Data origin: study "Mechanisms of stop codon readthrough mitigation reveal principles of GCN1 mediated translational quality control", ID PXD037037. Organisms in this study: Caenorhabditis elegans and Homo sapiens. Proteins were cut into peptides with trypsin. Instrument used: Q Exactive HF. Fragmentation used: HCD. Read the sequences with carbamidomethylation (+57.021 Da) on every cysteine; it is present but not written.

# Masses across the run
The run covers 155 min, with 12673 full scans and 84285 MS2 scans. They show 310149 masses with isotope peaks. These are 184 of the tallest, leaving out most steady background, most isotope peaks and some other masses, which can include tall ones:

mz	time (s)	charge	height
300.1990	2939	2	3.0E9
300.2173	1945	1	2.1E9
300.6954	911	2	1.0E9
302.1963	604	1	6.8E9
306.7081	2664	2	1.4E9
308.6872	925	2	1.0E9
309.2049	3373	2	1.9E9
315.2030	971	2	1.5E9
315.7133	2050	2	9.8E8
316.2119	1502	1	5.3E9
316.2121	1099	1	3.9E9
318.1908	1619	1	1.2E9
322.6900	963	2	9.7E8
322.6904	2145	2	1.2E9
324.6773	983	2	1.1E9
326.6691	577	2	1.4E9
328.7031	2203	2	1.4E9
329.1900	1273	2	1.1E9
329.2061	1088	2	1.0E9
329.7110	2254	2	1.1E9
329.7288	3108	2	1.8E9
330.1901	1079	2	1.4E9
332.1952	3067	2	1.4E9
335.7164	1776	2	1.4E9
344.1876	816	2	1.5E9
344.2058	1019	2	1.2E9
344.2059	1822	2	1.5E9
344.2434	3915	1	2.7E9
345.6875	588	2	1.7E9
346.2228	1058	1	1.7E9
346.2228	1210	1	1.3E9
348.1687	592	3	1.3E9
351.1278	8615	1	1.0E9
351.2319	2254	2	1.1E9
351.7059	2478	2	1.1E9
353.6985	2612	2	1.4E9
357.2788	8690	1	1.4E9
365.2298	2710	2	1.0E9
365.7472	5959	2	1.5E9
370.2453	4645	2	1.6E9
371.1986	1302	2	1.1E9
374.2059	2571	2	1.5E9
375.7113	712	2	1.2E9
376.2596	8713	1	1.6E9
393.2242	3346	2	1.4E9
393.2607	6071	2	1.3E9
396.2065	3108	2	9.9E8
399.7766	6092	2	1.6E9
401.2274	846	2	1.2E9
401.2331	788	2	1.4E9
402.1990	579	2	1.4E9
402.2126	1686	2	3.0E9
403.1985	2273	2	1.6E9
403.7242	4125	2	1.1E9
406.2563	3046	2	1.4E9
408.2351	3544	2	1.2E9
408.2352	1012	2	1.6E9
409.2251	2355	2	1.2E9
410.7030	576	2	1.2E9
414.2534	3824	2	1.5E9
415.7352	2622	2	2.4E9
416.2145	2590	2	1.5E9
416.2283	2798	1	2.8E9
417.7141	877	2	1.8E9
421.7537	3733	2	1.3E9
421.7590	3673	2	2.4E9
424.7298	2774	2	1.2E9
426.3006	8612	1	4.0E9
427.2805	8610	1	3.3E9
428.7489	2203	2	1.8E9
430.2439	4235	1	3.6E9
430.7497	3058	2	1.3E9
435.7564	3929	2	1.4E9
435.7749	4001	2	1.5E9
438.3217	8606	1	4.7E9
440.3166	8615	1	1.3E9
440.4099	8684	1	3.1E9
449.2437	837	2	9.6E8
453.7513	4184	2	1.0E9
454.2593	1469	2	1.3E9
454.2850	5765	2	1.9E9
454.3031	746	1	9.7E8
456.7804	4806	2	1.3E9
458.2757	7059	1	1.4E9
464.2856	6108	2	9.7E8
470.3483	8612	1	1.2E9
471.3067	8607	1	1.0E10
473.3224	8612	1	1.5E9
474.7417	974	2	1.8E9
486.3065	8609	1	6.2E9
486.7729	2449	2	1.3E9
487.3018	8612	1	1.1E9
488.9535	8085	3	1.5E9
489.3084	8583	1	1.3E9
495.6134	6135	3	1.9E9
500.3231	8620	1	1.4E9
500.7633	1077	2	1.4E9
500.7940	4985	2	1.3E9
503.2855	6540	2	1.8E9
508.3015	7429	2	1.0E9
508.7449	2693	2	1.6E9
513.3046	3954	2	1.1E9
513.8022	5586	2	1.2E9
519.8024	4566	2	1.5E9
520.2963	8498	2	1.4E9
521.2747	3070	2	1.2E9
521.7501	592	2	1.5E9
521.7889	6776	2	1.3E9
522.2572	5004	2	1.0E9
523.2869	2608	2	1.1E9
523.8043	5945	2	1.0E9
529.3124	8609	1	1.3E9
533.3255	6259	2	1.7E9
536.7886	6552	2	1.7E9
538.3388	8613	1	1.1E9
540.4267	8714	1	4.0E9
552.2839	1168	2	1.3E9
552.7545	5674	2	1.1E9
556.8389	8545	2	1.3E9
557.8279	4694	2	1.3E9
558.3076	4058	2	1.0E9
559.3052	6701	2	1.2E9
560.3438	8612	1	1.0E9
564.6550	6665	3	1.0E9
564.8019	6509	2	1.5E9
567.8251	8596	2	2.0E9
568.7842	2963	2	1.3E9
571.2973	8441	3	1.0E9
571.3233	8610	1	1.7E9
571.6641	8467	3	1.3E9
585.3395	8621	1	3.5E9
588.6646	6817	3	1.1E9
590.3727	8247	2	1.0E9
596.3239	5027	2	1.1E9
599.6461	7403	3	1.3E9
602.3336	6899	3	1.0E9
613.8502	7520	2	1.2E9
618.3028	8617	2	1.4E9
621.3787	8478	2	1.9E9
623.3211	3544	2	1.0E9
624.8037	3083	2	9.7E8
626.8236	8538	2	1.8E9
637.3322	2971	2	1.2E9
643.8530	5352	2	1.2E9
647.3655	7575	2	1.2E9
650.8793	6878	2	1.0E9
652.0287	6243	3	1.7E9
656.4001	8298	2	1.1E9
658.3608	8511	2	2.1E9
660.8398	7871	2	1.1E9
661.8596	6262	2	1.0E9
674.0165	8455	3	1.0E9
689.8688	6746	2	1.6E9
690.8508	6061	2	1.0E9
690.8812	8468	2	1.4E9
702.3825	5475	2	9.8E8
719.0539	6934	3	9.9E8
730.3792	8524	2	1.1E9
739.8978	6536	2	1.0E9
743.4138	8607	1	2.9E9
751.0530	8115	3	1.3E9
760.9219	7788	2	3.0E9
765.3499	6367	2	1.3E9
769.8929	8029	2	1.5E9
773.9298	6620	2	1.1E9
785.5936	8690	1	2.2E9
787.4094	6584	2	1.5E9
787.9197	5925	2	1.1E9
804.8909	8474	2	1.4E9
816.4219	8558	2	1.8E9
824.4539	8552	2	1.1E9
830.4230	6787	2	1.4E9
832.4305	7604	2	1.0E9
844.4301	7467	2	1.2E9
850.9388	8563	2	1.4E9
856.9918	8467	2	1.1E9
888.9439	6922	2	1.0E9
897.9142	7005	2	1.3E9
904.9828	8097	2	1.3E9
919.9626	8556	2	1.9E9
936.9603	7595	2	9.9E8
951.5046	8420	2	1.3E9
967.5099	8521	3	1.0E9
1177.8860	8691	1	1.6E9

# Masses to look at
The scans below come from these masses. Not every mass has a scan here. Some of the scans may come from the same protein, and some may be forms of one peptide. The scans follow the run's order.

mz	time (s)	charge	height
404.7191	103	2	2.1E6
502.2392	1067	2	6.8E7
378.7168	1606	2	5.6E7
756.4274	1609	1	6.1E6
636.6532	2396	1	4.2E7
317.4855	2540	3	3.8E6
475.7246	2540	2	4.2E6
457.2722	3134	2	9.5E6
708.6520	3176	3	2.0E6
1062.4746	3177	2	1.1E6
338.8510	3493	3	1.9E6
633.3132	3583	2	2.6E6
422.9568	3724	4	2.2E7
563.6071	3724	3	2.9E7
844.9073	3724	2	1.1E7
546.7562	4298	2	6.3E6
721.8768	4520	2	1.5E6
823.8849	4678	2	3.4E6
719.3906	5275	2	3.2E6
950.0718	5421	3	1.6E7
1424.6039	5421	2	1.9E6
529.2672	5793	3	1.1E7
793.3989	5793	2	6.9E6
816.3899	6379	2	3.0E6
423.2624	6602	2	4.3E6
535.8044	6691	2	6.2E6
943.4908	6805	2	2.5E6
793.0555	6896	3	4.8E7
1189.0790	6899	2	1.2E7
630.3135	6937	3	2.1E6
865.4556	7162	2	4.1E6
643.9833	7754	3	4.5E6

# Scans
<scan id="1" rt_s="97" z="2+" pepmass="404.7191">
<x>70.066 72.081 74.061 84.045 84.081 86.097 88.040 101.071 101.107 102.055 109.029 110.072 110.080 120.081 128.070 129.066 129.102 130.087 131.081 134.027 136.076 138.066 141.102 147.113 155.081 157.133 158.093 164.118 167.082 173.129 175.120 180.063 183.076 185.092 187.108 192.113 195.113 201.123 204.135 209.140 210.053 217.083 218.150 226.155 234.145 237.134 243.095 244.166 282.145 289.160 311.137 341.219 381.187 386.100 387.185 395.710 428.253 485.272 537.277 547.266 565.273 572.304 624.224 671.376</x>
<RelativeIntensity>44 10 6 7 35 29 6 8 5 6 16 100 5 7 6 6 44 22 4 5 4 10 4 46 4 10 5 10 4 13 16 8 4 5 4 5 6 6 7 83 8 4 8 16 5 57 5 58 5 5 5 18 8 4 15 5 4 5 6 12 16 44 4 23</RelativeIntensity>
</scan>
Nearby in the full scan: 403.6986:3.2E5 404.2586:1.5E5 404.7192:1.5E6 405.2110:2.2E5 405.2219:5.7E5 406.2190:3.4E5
Putative IDs: {"HVSGPSPK": "confident, 99%"}
Matched peaks: immonium P 70.066, immonium V 72.081, immonium K-NH3 84.081, immonium K 101.107, immonium H 110.072, y(1)-H2O 129.102, y(1)-NH3 130.087, y(1) 147.113, int(GP) 155.081, int(PS-H2O) 167.082, int(PS) 185.092, int(VS) 187.108, a(2) 209.140, y(2)-H2O 226.155, b(2) 237.134, y(2) 244.166, int(PSP) 282.145, b(4) 381.187, precursor-H2O 2+ 395.710, y(4) 428.253, y(5) 485.272, a(6) 537.277, b(6)-H2O 547.266, b(6) 565.273, y(6) 572.304, y(7) 671.376

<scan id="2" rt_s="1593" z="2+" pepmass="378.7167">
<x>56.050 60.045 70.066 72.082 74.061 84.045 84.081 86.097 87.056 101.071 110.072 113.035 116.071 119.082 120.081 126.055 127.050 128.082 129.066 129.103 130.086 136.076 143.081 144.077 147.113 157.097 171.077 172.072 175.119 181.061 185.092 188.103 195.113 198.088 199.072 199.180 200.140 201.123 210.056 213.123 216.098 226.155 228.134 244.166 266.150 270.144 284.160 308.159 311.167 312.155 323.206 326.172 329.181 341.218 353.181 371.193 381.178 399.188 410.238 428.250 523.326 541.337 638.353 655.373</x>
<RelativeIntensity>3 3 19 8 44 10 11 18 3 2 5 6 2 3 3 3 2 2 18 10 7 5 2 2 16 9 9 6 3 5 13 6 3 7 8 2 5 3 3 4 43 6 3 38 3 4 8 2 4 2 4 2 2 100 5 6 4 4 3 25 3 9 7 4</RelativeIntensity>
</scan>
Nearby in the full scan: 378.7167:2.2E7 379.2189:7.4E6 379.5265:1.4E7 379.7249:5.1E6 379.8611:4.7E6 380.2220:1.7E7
Putative IDs: {"TNLSPPK": "confident, 99%"}
Matched peaks: immonium S 60.045, immonium P 70.066, a(1) 74.061, immonium K-NH3 84.081, immonium L/I 86.097, immonium N 87.056, y(1)-H2O 129.103, y(1)-NH3 130.086, y(1) 147.113, int(SP-CO) 157.097, int(SP) 185.092, a(2) 188.103, int(PP) 195.113, b(2)-H2O 198.088, b(2)-NH3 199.072, int(NL-CO) 200.140, int(LS) 201.123, b(2) 216.098, y(2)-H2O 226.155, int(NL) 228.134, y(2) 244.166, b(3)-NH3 312.155, y(3)-H2O 323.206, b(3) 329.181, y(3) 341.218, b(4)-NH3 399.188, y(4)-H2O 410.238, y(4) 428.250, y(5)-H2O 523.326, y(5) 541.337, y(6)-NH3 638.353, y(6) 655.373

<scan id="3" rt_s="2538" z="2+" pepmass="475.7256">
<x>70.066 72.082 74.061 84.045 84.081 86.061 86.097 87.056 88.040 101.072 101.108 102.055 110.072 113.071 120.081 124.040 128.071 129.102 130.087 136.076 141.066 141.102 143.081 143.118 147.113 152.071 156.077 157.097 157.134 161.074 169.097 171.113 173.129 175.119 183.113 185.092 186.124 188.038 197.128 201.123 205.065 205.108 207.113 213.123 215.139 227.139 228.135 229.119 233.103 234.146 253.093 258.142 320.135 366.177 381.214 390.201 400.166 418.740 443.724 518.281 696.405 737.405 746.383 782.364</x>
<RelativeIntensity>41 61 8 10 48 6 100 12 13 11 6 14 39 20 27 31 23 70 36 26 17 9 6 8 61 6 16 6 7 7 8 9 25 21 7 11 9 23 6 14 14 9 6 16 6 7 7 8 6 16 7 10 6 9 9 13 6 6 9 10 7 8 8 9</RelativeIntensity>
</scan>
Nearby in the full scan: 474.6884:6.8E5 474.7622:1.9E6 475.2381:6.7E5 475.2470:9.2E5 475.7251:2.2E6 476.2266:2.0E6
Putative IDs: {"GM(+15.99)IDHFSK": "confident, 99%"}
Matched peaks: immonium K-NH3 84.081, immonium L/I 86.097, immonium D 88.040, immonium K 101.108, immonium H 110.072, immonium F 120.081, y(1)-H2O 129.102, y(1)-NH3 130.087, b(2)-CH4SO 141.066, y(1) 147.113, b(2) 205.065, y(2) 234.146, int(IDH) 366.177, y(3) 381.214, precursor-CH4SO 2+ 443.724, y(6) 746.383

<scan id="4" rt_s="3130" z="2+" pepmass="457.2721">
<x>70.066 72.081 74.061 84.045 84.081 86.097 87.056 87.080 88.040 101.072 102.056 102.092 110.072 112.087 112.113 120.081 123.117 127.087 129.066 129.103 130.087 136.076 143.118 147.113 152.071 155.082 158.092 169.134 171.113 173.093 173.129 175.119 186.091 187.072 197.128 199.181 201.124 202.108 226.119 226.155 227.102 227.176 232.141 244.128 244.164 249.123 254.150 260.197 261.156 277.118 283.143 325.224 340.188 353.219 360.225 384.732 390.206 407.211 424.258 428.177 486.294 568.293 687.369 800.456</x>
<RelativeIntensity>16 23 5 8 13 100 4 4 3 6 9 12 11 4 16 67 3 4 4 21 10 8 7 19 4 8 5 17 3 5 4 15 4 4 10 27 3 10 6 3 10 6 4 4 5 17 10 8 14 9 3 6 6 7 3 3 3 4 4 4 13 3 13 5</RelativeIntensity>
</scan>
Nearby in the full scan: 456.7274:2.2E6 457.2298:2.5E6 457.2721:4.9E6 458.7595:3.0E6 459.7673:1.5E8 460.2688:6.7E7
Putative IDs: {"ILSNPELK": "fairly confident, 95%"}
Matched peaks: immonium P 70.066, immonium E-H2O 84.045, immonium K-NH3 84.081, immonium L/I 86.097, immonium N 87.056, immonium E 102.056, y(1)-H2O 129.103, y(1)-NH3 130.087, y(1) 147.113, a(2) 199.181, b(2) 227.176, y(2) 260.197, int(PEL) 340.188, int(SNPE) 428.177, y(4) 486.294, y(6) 687.369, y(7) 800.456

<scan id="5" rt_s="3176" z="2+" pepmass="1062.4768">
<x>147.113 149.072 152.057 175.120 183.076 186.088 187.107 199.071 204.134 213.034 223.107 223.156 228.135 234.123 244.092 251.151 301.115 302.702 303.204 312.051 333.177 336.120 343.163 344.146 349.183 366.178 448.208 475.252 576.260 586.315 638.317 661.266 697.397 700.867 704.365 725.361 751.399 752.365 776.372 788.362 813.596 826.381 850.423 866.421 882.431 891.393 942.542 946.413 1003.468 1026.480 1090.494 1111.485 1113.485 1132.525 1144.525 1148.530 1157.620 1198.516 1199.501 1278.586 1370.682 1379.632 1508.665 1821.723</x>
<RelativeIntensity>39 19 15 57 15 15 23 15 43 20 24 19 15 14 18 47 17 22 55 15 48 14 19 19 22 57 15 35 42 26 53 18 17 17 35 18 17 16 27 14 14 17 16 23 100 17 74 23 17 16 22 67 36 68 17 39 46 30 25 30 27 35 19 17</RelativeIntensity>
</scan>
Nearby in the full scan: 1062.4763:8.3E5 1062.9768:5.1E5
Putative IDs: {"VDQGSEETTSSHDIYGDVGK": "confident, 99%"}
Matched peaks: y(1) 147.113, a(2) 187.107, y(2) 204.134, int(DQG) 301.115, y(3) 303.204, int(YGD) 336.120, b(3) 343.163, int(HDI) 366.178, y(5) 475.252, y(6) 638.317, y(7) 751.399, y(8) 866.421, y(17) 2+ 891.393, y(18)-H2O 2+ 946.413, y(9) 1003.468, y(12) 1278.586, y(13) 1379.632, y(14) 1508.665, b(17) 1821.723

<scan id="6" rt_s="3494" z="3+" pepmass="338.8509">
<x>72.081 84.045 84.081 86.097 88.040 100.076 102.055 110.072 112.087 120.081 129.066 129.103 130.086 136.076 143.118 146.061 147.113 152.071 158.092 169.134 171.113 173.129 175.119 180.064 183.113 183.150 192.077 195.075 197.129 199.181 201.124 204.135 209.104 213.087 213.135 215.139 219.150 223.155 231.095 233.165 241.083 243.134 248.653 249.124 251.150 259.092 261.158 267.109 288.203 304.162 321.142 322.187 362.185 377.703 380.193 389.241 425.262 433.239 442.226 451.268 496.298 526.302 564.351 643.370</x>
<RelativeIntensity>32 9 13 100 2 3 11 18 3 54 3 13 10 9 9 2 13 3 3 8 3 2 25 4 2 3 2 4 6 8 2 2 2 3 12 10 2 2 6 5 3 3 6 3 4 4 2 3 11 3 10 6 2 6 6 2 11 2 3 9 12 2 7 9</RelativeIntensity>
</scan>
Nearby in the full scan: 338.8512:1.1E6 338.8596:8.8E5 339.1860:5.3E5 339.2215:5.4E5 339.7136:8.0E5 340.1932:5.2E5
Putative IDs: {"LEEFAHLR": "confident, 99%"}
Matched peaks: immonium E-H2O 84.045, immonium L/I 86.097, immonium E 102.055, immonium H 110.072, immonium R-NH3 112.087, immonium F 120.081, y(1)-NH3 158.092, y(1) 175.119, int(AH) 209.104, y(3) 2+ 213.135, a(2) 215.139, int(HL-CO) 223.155, int(EE-H2O) 241.083, b(2) 243.134, y(4) 2+ 248.653, int(HL) 251.150, int(EE) 259.092, y(2) 288.203, y(5) 2+ 322.187, y(6)-H2O 2+ 377.703, y(3) 425.262, y(7)-H2O 2+ 442.226, y(4) 496.298, y(5) 643.370

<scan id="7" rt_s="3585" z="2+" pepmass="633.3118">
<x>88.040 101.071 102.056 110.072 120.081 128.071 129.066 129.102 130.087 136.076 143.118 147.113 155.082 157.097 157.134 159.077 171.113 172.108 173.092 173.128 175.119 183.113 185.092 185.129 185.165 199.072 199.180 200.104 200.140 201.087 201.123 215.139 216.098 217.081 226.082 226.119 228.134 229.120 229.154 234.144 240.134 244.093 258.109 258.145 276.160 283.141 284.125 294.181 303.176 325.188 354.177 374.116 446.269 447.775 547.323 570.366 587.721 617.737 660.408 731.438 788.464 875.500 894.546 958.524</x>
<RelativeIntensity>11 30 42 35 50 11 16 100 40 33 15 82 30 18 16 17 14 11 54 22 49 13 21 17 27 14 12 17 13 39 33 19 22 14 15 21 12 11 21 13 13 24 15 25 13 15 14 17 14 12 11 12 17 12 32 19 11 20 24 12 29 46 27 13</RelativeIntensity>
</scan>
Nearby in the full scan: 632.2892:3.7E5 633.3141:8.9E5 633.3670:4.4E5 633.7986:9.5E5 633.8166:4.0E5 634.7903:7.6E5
Putative IDs: {"NEM(+15.99)SGALTGLTR": "confident, 99%"}
Matched peaks: immonium E 102.056, y(1) 175.119, a(2) 216.098, b(2)-H2O 226.082, b(2) 244.093, y(4) 446.269, y(5) 547.323, y(6) 660.408, y(7) 731.438, y(8) 788.464, y(9) 875.500

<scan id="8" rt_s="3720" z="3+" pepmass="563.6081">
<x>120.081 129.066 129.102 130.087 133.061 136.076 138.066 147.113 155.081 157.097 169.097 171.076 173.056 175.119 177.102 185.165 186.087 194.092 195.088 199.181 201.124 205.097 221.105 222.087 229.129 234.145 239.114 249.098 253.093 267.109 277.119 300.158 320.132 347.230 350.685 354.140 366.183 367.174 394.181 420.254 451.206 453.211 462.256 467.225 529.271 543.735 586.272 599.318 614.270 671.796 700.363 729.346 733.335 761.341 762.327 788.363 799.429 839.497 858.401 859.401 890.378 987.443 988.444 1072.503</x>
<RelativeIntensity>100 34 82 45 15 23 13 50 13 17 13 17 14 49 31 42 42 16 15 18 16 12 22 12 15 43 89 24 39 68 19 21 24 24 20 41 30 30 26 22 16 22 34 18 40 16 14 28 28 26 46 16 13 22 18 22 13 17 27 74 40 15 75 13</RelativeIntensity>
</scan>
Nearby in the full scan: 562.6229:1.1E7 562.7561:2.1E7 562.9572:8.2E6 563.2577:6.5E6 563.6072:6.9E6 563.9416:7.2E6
Putative IDs: {"GAGAHGYFEVTHDISK": "confident, 99%"}
Matched peaks: immonium F 120.081, b(2) 129.066, y(1)-H2O 129.102, y(1)-NH3 130.087, immonium Y 136.076, y(1) 147.113, b(3) 186.087, int(HG) 195.088, int(VT) 201.124, y(2) 234.145, b(4)-H2O 239.114, int(HD) 253.093, int(FE) 277.119, y(5) 2+ 300.158, y(3) 347.230, y(6) 2+ 350.685, int(THD) 354.140, b(5) 394.181, b(6) 451.206, int(VTHD) 453.211, y(4) 462.256, int(EVTH) 467.225, y(9)-H2O 2+ 529.271, a(7) 586.272, y(5) 599.318, b(7) 614.270, b(13) 2+ 671.796, y(6) 700.363, b(8) 761.341, y(7) 799.429, b(9) 890.378

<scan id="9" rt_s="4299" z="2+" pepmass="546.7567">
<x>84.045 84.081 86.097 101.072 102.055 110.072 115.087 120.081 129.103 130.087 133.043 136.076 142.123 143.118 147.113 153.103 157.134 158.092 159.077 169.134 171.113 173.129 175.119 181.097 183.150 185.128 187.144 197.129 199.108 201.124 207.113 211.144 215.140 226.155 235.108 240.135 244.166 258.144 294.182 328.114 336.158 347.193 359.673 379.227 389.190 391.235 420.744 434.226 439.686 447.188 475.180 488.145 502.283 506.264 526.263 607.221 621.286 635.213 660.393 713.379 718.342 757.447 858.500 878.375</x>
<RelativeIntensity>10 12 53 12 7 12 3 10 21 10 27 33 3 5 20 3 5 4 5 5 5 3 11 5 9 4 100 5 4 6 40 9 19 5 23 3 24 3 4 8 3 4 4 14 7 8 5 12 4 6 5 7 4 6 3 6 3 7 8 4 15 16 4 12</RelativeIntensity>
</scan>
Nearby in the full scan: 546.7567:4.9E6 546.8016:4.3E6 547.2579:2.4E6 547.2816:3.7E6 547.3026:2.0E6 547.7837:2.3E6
Putative IDs: {"TICPDDFPK": "confident, 99%"}
Matched peaks: immonium K-NH3 84.081, immonium L/I 86.097, immonium F 120.081, y(1)-H2O 129.103, y(1)-NH3 130.087, immonium C(cam) 133.043, y(1) 147.113, a(2) 187.144, b(2)-H2O 197.129, b(2) 215.140, y(2)-H2O 226.155, y(2) 244.166, int(PDD) 328.114, y(6) 2+ 359.673, y(3) 391.235, y(7) 2+ 439.686, int(PDDF) 475.180, int(CPDD) 488.145, y(4) 506.264, y(5) 621.286, y(6) 718.342, y(7) 878.375

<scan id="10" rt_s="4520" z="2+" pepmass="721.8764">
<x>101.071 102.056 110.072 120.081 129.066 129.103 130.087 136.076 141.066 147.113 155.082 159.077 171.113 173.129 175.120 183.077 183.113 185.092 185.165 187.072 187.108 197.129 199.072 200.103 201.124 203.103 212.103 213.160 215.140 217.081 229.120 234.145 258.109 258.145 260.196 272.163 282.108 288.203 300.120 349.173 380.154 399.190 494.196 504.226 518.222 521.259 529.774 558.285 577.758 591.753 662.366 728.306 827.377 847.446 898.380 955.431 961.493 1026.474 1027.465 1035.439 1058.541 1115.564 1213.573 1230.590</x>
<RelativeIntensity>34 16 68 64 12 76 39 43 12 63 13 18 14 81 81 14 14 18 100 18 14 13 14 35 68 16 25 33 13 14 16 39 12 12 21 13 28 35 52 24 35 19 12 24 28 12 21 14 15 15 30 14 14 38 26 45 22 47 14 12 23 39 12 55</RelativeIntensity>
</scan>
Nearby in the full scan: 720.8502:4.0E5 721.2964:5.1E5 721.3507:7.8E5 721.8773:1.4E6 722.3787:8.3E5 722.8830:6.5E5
Putative IDs: {"IVDGPNGQTCILR": "confident, 99%"}
Matched peaks: immonium Q 101.071, y(1) 175.120, a(2) 185.165, b(2) 213.160, y(2) 288.203, y(9)-NH3 2+ 521.259, y(9) 2+ 529.774, y(10) 2+ 558.285, y(5) 662.366, y(7) 847.446, y(8) 961.493, y(9) 1058.541, y(10) 1115.564, y(11)-NH3 1213.573, y(11) 1230.590

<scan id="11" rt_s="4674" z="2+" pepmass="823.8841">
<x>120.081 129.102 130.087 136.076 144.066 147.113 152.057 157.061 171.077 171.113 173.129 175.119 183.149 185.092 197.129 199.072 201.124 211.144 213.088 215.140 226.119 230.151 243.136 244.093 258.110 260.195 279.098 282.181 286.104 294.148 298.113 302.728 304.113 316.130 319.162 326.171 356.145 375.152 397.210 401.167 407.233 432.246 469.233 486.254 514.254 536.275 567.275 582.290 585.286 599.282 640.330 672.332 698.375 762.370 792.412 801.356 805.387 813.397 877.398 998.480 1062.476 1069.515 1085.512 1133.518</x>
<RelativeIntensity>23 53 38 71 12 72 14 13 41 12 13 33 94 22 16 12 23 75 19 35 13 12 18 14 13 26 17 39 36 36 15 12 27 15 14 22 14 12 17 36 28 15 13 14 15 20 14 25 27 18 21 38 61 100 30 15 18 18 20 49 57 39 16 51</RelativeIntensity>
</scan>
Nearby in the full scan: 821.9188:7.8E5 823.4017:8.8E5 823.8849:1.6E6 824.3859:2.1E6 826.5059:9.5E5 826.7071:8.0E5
Putative IDs: {"STDPLAGQDPEELM(+15.99)K": "confident, 99%"}
Matched peaks: y(1)-H2O 129.102, y(1)-NH3 130.087, y(1) 147.113, b(2)-H2O 171.077, y(2)-CH4SO 230.151, int(PLA) 282.181, b(3)-H2O 286.104, y(2) 294.148, b(3) 304.113, int(DPL) 326.171, int(PEE) 356.145, int(DPLA) 397.210, b(4) 401.167, y(3) 407.233, int(PEEL) 469.233, a(5) 486.254, b(5) 514.254, y(4) 536.275, b(6)-H2O 567.275, int(PLAGQD) 582.290, b(6) 585.286, y(12)-CH4SO 2+ 640.330, y(12) 2+ 672.332, y(6)-CH4SO 698.375, y(6) 762.370, y(7)-CH4SO 813.397, y(7) 877.398, y(9)-CH4SO 998.480, y(9) 1062.476, y(10)-CH4SO 1069.515, y(10) 1133.518

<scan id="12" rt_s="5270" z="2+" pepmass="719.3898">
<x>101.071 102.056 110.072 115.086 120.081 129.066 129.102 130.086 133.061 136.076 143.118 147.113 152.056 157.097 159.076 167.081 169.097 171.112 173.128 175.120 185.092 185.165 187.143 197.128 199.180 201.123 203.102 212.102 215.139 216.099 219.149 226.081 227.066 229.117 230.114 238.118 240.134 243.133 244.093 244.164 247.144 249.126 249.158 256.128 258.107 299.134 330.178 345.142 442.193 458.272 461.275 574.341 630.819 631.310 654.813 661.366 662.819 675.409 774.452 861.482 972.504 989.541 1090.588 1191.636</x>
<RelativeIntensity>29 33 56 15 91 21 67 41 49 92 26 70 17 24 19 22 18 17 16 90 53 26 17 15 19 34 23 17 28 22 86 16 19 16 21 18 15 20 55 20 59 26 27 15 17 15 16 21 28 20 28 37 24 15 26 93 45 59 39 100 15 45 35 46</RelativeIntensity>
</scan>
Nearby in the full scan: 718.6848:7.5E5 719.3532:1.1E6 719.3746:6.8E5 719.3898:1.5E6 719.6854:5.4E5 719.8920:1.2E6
Putative IDs: {"VFTTQSISGTGALR": "confident, 99%"}
Matched peaks: immonium Q 101.071, immonium F 120.081, y(1) 175.120, int(TGA-H2O) 212.102, int(GTG) 216.099, a(2) 219.149, int(TGA) 230.114, b(2) 247.144, b(3)-H2O 330.178, y(7) 661.366, y(8) 774.452, y(9) 861.482, y(10) 989.541, y(11) 1090.588, y(12) 1191.636

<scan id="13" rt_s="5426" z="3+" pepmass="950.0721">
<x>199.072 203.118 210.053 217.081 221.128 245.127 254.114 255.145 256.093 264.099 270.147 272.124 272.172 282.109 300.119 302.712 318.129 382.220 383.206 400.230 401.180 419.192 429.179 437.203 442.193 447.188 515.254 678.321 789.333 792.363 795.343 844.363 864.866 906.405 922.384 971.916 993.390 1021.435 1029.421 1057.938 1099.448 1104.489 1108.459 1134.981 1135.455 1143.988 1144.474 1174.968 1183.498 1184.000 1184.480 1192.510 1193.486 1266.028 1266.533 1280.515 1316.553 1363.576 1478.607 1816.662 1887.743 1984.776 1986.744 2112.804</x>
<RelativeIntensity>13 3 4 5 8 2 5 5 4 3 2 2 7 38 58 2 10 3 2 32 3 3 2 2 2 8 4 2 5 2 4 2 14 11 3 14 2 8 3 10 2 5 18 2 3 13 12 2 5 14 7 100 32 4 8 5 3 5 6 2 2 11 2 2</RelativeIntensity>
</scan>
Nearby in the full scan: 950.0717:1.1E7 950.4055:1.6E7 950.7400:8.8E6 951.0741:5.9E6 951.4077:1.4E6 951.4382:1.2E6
Putative IDs: {"DTTFPATGDVDRYESGDDNNYDQPR": "confident, 99%"}
Matched peaks: b(2)-H2O 199.072, b(2) 217.081, int(FP) 245.127, y(2)-NH3 255.145, int(PAT) 270.147, int(GDV) 272.124, y(2) 272.172, b(3)-H2O 300.119, b(3) 318.129, y(3)-H2O 382.220, y(3)-NH3 383.206, y(3) 400.230, int(PATGD) 442.193, b(4)-H2O 447.188, y(4) 515.254, y(5) 678.321, y(6) 792.363, y(22) 3+ 844.363, y(14) 2+ 864.866, y(7) 906.405, y(15) 2+ 922.384, b(18) 2+ 971.916, y(8) 1021.435, y(17) 2+ 1029.421, y(18) 2+ 1057.938, y(19)-H2O 2+ 1099.448, y(19) 2+ 1108.459, y(20)-H2O 2+ 1134.981, y(20)-NH3 2+ 1135.455, y(20) 2+ 1143.988, y(21)-H2O 2+ 1183.498, y(21)-NH3 2+ 1184.000, y(21) 2+ 1192.510, y(10) 1193.486, y(22) 2+ 1266.028, y(22) 2+ iso1 1266.533, y(11) 1280.515, y(23) 2+ 1316.553

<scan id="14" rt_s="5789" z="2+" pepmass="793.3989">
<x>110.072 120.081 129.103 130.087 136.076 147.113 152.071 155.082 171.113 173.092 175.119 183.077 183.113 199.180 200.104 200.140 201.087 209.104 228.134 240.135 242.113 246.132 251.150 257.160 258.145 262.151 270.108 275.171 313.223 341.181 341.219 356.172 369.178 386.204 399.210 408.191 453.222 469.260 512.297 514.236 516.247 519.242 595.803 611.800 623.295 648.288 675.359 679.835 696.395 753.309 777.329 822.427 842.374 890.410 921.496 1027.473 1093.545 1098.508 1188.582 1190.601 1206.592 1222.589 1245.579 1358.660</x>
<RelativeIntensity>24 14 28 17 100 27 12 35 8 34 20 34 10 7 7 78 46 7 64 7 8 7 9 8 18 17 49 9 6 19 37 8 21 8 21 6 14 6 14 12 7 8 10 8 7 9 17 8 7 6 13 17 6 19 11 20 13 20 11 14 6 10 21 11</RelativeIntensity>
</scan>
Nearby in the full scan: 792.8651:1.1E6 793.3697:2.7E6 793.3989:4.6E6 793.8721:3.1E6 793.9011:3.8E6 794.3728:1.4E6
Putative IDs: {"NLLFAHLEEDEQK": "confident, 99%"}
Matched peaks: immonium H 110.072, immonium F 120.081, y(1)-H2O 129.103, y(1)-NH3 130.087, y(1) 147.113, a(2) 200.140, int(AH) 209.104, b(2) 228.134, int(HL) 251.150, y(2)-H2O 257.160, y(2)-NH3 258.145, y(2) 275.171, a(3) 313.223, b(3) 341.219, int(FAH) 356.172, y(3)-H2O 386.204, int(LFAH) 469.260, y(8) 2+ 514.236, y(4) 519.242, y(10) 2+ 623.295, y(5) 648.288, y(11) 2+ 679.835, y(6) 777.329, y(7) 890.410, y(8) 1027.473, y(9) 1098.508, y(10) 1245.579, y(11) 1358.660

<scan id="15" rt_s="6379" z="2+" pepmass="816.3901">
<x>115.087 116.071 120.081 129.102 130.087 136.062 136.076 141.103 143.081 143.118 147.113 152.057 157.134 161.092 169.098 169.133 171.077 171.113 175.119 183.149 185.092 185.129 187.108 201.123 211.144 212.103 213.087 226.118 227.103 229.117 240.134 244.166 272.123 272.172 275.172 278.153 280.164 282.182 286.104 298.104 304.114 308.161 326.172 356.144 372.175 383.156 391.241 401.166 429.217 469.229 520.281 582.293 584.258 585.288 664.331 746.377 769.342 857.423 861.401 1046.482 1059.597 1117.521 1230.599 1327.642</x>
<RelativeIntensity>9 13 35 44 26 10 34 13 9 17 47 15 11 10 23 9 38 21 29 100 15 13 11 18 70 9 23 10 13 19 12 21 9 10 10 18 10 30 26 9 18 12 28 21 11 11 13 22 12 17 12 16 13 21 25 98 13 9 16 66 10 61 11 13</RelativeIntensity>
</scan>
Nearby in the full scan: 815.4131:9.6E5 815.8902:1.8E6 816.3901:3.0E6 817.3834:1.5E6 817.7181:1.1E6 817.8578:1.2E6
Putative IDs: {"STDPLAGQDPEELMK selected as M+1": "confident, 99%"}
Matched peaks: y(1)-H2O 129.102, y(1)-NH3 130.087, y(1) 147.113, a(2) 161.092, b(2)-H2O 171.077, y(2) 278.153, int(PLA) 282.182, b(3)-H2O 286.104, b(3) 304.114, int(DPL) 326.172, int(PEE) 356.144, int(EEL) 372.175, b(4)-H2O 383.156, y(3) 391.241, b(4) 401.166, int(PEEL) 469.229, y(4) 520.281, b(6) 585.288, y(12) 2+ 664.331, y(6) 746.377, y(7) 861.401, y(9) 1046.482, y(10) 1117.521, y(11) 1230.599

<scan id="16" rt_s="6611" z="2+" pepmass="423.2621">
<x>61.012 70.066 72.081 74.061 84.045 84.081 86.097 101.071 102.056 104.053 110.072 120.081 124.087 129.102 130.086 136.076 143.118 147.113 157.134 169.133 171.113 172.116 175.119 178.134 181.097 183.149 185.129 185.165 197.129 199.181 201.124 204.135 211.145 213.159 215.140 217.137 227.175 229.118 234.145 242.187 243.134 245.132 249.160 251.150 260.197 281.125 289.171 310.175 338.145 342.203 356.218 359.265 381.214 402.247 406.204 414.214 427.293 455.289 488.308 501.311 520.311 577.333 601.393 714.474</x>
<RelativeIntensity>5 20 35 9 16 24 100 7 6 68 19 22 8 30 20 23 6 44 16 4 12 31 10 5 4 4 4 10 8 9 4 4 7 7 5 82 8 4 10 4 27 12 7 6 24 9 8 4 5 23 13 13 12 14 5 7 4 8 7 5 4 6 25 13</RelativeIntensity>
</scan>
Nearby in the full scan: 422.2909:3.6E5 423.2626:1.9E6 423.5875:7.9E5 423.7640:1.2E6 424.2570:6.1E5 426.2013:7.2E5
Putative IDs: {"MLLEVLK": "fairly confident, 90%"}
Matched peaks: immonium V 72.081, immonium E-H2O 84.045, immonium K-NH3 84.081, immonium L/I 86.097, immonium E 102.056, immonium M 104.053, y(1)-H2O 129.102, y(1)-NH3 130.086, y(1) 147.113, int(VL-CO) 185.165, int(LL-CO) 199.181, int(EV-CO) 201.124, int(VL) 213.159, int(LE-CO) 215.140, a(2) 217.137, int(LL) 227.175, int(EV) 229.118, y(2)-H2O 242.187, int(LE) 243.134, b(2) 245.132, y(2) 260.197, int(LEV) 342.203, int(LLE) 356.218, y(3) 359.265, int(LLEV) 455.289, y(4) 488.308, y(5) 601.393, y(6) 714.474

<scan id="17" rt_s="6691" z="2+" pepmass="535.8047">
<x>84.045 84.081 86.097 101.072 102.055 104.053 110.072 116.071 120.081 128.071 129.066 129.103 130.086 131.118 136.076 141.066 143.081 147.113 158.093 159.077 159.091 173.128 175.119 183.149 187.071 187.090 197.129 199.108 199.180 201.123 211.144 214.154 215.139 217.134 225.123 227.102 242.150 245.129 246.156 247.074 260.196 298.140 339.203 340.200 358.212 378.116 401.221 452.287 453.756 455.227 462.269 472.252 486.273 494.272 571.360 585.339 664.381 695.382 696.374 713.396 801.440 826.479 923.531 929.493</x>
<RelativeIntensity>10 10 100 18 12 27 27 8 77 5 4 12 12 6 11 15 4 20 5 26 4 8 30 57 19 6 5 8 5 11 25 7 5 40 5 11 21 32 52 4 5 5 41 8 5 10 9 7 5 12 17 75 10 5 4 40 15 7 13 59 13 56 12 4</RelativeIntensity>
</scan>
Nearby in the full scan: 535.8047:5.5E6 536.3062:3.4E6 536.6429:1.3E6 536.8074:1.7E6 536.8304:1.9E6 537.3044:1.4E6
Putative IDs: {"FPLQIPEAR": "confident, 99%"}
Matched peaks: immonium E-H2O 84.045, immonium L/I 86.097, immonium Q 101.072, immonium E 102.055, immonium F 120.081, y(1)-NH3 158.093, y(1) 175.119, int(PL-CO) 183.149, int(PE-CO) 199.108, int(PL) 211.144, int(LQ-CO) 214.154, a(2) 217.134, int(PE) 227.102, int(LQ) 242.150, b(2) 245.129, y(2) 246.156, int(PEA) 298.140, int(PLQ) 339.203, b(3)-H2O 340.200, b(3) 358.212, int(PLQI) 452.287, y(8)-NH3 2+ 453.756, y(4)-NH3 455.227, y(8) 2+ 462.269, y(4) 472.252, b(4) 486.273, y(5) 585.339, y(6)-H2O 695.382, y(6)-NH3 696.374, y(6) 713.396, y(7) 826.479, y(8) 923.531

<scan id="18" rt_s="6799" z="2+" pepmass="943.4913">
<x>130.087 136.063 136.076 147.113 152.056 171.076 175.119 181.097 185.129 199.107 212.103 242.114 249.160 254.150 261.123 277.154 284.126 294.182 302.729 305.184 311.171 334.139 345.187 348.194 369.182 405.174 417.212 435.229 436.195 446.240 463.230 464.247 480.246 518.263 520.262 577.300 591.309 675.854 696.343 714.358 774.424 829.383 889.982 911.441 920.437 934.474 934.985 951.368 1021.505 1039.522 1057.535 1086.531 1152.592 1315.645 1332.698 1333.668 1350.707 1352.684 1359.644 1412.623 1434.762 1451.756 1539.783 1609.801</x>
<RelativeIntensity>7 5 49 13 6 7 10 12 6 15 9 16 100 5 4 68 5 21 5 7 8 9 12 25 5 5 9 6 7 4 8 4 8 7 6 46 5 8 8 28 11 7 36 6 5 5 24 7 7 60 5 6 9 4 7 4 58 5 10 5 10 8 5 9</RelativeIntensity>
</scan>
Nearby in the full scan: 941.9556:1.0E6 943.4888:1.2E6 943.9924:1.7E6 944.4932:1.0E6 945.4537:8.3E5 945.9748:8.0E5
Putative IDs: {"YIASTPTLPLDHPGEFK": "confident, 99%"}
Matched peaks: y(1)-NH3 130.087, immonium Y 136.076, y(1) 147.113, int(TP-H2O) 181.097, int(IA) 185.129, int(TP) 199.107, a(2) 249.160, b(2) 277.154, int(PGE) 284.126, y(2) 294.182, int(GEF) 334.139, b(3) 348.194, b(4)-H2O 417.212, b(4) 435.229, y(8)-NH3 2+ 463.230, y(4) 480.246, b(5)-H2O 518.263, y(9) 2+ 520.262, y(5) 577.300, y(12) 2+ 675.854, y(6)-H2O 696.343, y(6) 714.358, y(7) 829.383, precursor-H2O 2+ 934.474, precursor-NH3 2+ 934.985, y(9)-H2O 1021.505, y(9) 1039.522, y(10) 1152.592, y(12)-H2O 1332.698, y(12)-NH3 1333.668, y(12) 1350.707, y(13) 1451.756

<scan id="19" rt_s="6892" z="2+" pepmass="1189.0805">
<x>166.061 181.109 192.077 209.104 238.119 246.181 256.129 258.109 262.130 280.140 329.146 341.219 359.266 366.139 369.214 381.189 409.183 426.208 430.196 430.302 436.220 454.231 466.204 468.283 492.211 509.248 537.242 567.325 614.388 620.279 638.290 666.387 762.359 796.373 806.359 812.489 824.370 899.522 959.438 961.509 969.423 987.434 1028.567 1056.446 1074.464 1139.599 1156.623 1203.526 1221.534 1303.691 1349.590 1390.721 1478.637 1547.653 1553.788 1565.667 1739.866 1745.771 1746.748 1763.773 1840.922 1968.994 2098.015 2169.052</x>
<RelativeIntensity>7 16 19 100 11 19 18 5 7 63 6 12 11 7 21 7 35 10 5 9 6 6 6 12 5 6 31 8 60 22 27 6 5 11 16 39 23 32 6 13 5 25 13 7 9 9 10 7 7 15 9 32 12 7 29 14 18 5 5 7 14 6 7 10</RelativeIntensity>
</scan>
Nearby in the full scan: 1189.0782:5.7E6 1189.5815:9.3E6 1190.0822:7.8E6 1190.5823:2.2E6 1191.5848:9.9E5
Putative IDs: {"AHAEQTWYSFQESPTPSAIVK": "confident, 99%"}
Matched peaks: a(2) 181.109, b(2) 209.104, int(PSA-H2O) 238.119, y(2) 246.181, int(PSA) 256.129, int(EQ) 258.109, b(3)-H2O 262.130, b(3) 280.140, int(AEQ) 329.146, y(3) 359.266, int(PSAI) 369.214, a(4) 381.189, b(4) 409.183, int(AEQT) 430.196, y(4) 430.302, int(PTPSA) 454.231, int(HAEQ) 466.204, int(PSAIV) 468.283, int(SFQE) 492.211, a(5) 509.248, b(5) 537.242, y(6) 614.388, b(6)-H2O 620.279, b(6) 638.290, a(7) 796.373, b(7)-H2O 806.359, y(8) 812.489, b(7) 824.370, y(9) 899.522, a(8) 959.438, b(8)-H2O 969.423, b(8) 987.434, y(10) 1028.567, b(9)-H2O 1056.446, b(9) 1074.464, y(11)-NH3 1139.599, y(11) 1156.623, b(10)-H2O 1203.526, b(10) 1221.534, y(12) 1303.691, b(11) 1349.590, y(13) 1390.721, b(12) 1478.637, b(13)-H2O 1547.653, y(14) 1553.788, b(13) 1565.667, y(15) 1739.866, b(15)-H2O 1745.771, b(15)-NH3 1746.748, b(15) 1763.773, y(16) 1840.922, y(18) 2098.015, y(19) 2169.052

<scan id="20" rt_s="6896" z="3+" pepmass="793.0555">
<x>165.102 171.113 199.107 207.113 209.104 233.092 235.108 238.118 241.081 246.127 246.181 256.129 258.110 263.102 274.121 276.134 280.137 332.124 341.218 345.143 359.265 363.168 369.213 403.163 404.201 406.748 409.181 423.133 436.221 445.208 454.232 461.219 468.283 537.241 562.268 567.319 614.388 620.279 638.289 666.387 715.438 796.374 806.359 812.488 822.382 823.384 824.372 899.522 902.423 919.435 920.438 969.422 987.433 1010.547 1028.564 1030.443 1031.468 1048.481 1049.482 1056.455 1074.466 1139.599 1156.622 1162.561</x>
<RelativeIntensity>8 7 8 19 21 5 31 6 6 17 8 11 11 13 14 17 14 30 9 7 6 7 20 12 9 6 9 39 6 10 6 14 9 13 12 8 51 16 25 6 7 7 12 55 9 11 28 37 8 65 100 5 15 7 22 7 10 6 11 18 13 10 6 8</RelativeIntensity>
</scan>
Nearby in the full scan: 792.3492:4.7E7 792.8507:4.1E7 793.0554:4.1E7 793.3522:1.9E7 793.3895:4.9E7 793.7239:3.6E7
Same neutral mass as scan 19, at another charge and at about the same time. Shared peaks include scan 19's b(9), y(2), y(3), y(6), y(8), y(9), y(10) and y(11).
Putative IDs: {"AHAEQTWYSFQESPTPSAIVK": "confident, 99%"}
Matched peaks: b(2) 209.104, int(PSA-H2O) 238.118, y(2) 246.181, int(PSA) 256.129, int(QES) 345.143, y(3) 359.265, int(SFQ) 363.168, int(PSAI) 369.213, y(8) 2+ 406.748, b(4) 409.181, int(PTPSA) 454.232, int(PSAIV) 468.283, b(5) 537.241, int(PTPSAI) 567.319, y(6) 614.388, b(6)-H2O 620.279, b(6) 638.289, y(7) 715.438, a(7) 796.374, b(7)-H2O 806.359, y(8) 812.488, b(7) 824.372, y(9) 899.522, b(8)-H2O 969.422, b(8) 987.433, y(10)-H2O 1010.547, y(10) 1028.564, b(9)-H2O 1056.455, b(9) 1074.466, y(11)-NH3 1139.599, y(11) 1156.622

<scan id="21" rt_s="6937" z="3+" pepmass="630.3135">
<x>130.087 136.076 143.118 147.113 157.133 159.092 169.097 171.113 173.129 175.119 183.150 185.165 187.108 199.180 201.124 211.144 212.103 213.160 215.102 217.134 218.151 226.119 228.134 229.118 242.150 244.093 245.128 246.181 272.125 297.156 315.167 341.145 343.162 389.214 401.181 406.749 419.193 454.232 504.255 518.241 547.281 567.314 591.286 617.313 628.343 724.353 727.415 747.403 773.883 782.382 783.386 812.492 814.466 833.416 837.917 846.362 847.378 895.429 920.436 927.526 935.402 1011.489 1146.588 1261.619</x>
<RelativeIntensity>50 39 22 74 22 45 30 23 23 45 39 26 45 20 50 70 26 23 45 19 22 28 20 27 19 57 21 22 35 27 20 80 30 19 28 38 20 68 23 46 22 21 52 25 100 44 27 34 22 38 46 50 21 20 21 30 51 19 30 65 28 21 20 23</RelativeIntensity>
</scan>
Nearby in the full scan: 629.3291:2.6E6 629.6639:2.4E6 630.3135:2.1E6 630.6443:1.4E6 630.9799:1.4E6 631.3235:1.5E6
Putative IDs: {"VN(+0.98)GAVWDLDRPFEGNAK": "confident, 99%"}
Matched peaks: y(1)-NH3 130.087, y(1) 147.113, immonium W 159.092, a(2) 187.108, y(2)-NH3 201.124, b(2) 215.102, y(2) 218.151, int(GAV) 228.134, int(N(+0.98)GA) 244.093, b(3) 272.125, y(3)-NH3 315.167, b(4) 343.162, y(4) 389.214, int(VWD) 401.181, y(12) 2+ 724.353, y(13) 2+ 773.883, y(15) 2+ 837.917, y(16) 2+ 895.429, y(10) 1146.588, y(11) 1261.619

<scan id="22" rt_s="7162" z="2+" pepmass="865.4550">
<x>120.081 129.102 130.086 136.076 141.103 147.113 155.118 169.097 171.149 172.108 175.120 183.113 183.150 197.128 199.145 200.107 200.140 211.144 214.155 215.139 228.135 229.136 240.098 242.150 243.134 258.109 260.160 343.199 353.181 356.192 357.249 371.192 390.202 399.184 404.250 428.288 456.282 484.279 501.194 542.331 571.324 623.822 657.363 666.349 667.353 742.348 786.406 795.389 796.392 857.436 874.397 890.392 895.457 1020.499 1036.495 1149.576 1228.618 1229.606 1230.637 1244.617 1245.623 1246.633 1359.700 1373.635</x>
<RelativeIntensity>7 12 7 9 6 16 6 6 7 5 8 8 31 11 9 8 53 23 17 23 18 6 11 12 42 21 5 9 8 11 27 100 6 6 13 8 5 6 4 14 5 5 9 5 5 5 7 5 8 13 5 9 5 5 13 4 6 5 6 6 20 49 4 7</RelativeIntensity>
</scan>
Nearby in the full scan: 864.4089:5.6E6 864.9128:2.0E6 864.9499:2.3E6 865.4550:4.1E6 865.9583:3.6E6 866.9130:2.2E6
Putative IDs: {"IEQLP(+15.99)IYAEDNAPLK": "doubtful, 30%"}
Matched peaks: y(1)-H2O 129.102, y(1)-NH3 130.086, immonium Y 136.076, int(AP-CO) 141.103, y(1) 147.113, int(AP) 169.097, int(PL-CO) 183.150, int(PL) 211.144, int(QL-CO) 214.155, a(2) 215.139, int(EQ-H2O) 240.098, int(QL) 242.150, b(2) 243.134, int(EQ) 258.109, a(3) 343.199, b(3)-H2O 353.181, y(3) 357.249, b(3) 371.192, int(P(+15.99)IY) 390.202, y(4) 428.288, a(4) 456.282, b(4) 484.279, y(5) 542.331, y(11) 2+ 623.822, y(6) 657.363, y(7) 786.406, y(8) 857.436, y(9) 1020.499, y(11)-H2O 1228.618, y(11)-NH3 1229.606, y(11) 1246.633, y(12) 1359.700

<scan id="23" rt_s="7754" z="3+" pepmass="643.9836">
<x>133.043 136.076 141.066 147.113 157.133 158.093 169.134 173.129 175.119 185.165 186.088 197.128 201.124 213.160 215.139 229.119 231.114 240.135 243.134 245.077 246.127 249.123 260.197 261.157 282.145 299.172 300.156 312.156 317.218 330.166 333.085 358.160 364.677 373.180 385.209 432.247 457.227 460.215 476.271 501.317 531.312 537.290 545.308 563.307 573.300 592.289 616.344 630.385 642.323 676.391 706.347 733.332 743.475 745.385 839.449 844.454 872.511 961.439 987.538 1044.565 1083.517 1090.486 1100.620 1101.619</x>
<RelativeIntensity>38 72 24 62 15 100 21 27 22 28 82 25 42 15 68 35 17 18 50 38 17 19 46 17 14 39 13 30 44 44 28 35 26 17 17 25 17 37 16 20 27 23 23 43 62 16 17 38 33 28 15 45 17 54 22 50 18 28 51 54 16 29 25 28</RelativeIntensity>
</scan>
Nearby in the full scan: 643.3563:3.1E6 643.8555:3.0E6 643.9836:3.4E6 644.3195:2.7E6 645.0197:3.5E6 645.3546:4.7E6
Putative IDs: {"RTDSLCLDEYLSSELK selected as M+1": "confident, 99%"}
Matched peaks: immonium C(cam) 133.043, immonium Y 136.076, y(1) 147.113, y(2) 260.197, int(SEL-H2O) 312.156, int(SEL) 330.166, b(6)-H2O 2+ 358.160, b(3) 373.180, b(4) 460.215, y(4) 476.271, a(5) 545.308, y(5) 563.307, b(5) 573.300, y(6) 676.391, b(6) 733.332, y(7) 839.449, b(8) 961.439, y(9) 1083.517, b(9) 1090.486

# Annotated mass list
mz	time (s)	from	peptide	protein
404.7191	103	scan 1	HVSGPSPK	vps-4
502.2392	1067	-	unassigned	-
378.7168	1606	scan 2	TNLSPPK	moma-1
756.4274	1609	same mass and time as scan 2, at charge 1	TNLSPPK	moma-1
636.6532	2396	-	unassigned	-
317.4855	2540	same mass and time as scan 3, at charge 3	GM(+15.99)IDHFSK	ctl-2
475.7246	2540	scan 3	GM(+15.99)IDHFSK	ctl-2
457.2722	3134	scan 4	ILSNPELK	got-2.1
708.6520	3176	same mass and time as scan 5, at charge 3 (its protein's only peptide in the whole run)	VDQGSEETTSSHDIYGDVGK	sptl-2 (rests on one peptide)
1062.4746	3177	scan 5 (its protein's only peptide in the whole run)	VDQGSEETTSSHDIYGDVGK	sptl-2 (rests on one peptide)
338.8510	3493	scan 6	LEEFAHLR	hex-3
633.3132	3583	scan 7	NEM(+15.99)SGALTGLTR	tars-1
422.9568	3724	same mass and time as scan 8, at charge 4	GAGAHGYFEVTHDISK	ctl-2
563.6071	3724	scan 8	GAGAHGYFEVTHDISK	ctl-2
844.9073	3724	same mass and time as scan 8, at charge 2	GAGAHGYFEVTHDISK	ctl-2
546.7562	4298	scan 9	TICPDDFPK	tars-1
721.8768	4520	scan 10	IVDGPNGQTCILR	clp-1
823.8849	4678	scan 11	STDPLAGQDPEELM(+15.99)K	Methyltransferase domain-containing protein (Q4W5T6)
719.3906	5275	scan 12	VFTTQSISGTGALR	got-2.1
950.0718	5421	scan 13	DTTFPATGDVDRYESGDDNNYDQPR	ctl-2
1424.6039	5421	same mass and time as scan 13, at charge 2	DTTFPATGDVDRYESGDDNNYDQPR	ctl-2
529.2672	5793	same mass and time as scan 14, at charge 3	NLLFAHLEEDEQK	kin-2
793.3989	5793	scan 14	NLLFAHLEEDEQK	kin-2
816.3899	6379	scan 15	STDPLAGQDPEELMK selected as M+1	Methyltransferase domain-containing protein (Q4W5T6)
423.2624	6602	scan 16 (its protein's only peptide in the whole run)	MLLEVLK	WD_REPEATS_REGION domain-containing protein (O62477) (rests on one peptide)
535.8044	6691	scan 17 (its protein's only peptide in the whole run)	FPLQIPEAR	snf-6 (rests on one peptide)
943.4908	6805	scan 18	YIASTPTLPLDHPGEFK	rars-1
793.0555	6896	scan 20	AHAEQTWYSFQESPTPSAIVK	moma-1
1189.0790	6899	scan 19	AHAEQTWYSFQESPTPSAIVK	moma-1
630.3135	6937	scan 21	VN(+0.98)GAVWDLDRPFEGNAK	tars-1
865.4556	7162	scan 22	IEQLP(+15.99)IYAEDNAPLK (only a guess)	moma-1, if the peptide is right
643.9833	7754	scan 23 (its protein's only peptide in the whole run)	RTDSLCLDEYLSSELK selected as M+1	sptl-2 (rests on one peptide)

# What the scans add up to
- Scans 2, 19 and 20: 2 peptides of MICOS complex subunit MIC27 (moma-1, Q21154). These scans cover residues 174-201 of its 201 residues. Scan 22 may belong here too.
- Scans 3, 8 and 13: 3 peptides of Peroxisomal catalase 1 (ctl-2, Q27487). These scans cover residues 74-89, 415-439 and 472-479 of its 500 residues.
- Scans 4 and 12: 2 peptides of Aspartate aminotransferase (got-2.1, O01804). These scans cover residues 116-129 and 319-326 of its 419 residues.
- Scans 5 and 23: 2 peptides of Serine palmitoyltransferase 2 (sptl-2, Q20375). These scans cover residues 4-19 and 44-63 of its 558 residues.
- Scans 7, 9 and 21: 3 peptides of Threonine--tRNA ligase, cytoplasmic (tars-1, P52709). These scans cover residues 121-137, 192-200 and 442-453 of its 725 residues.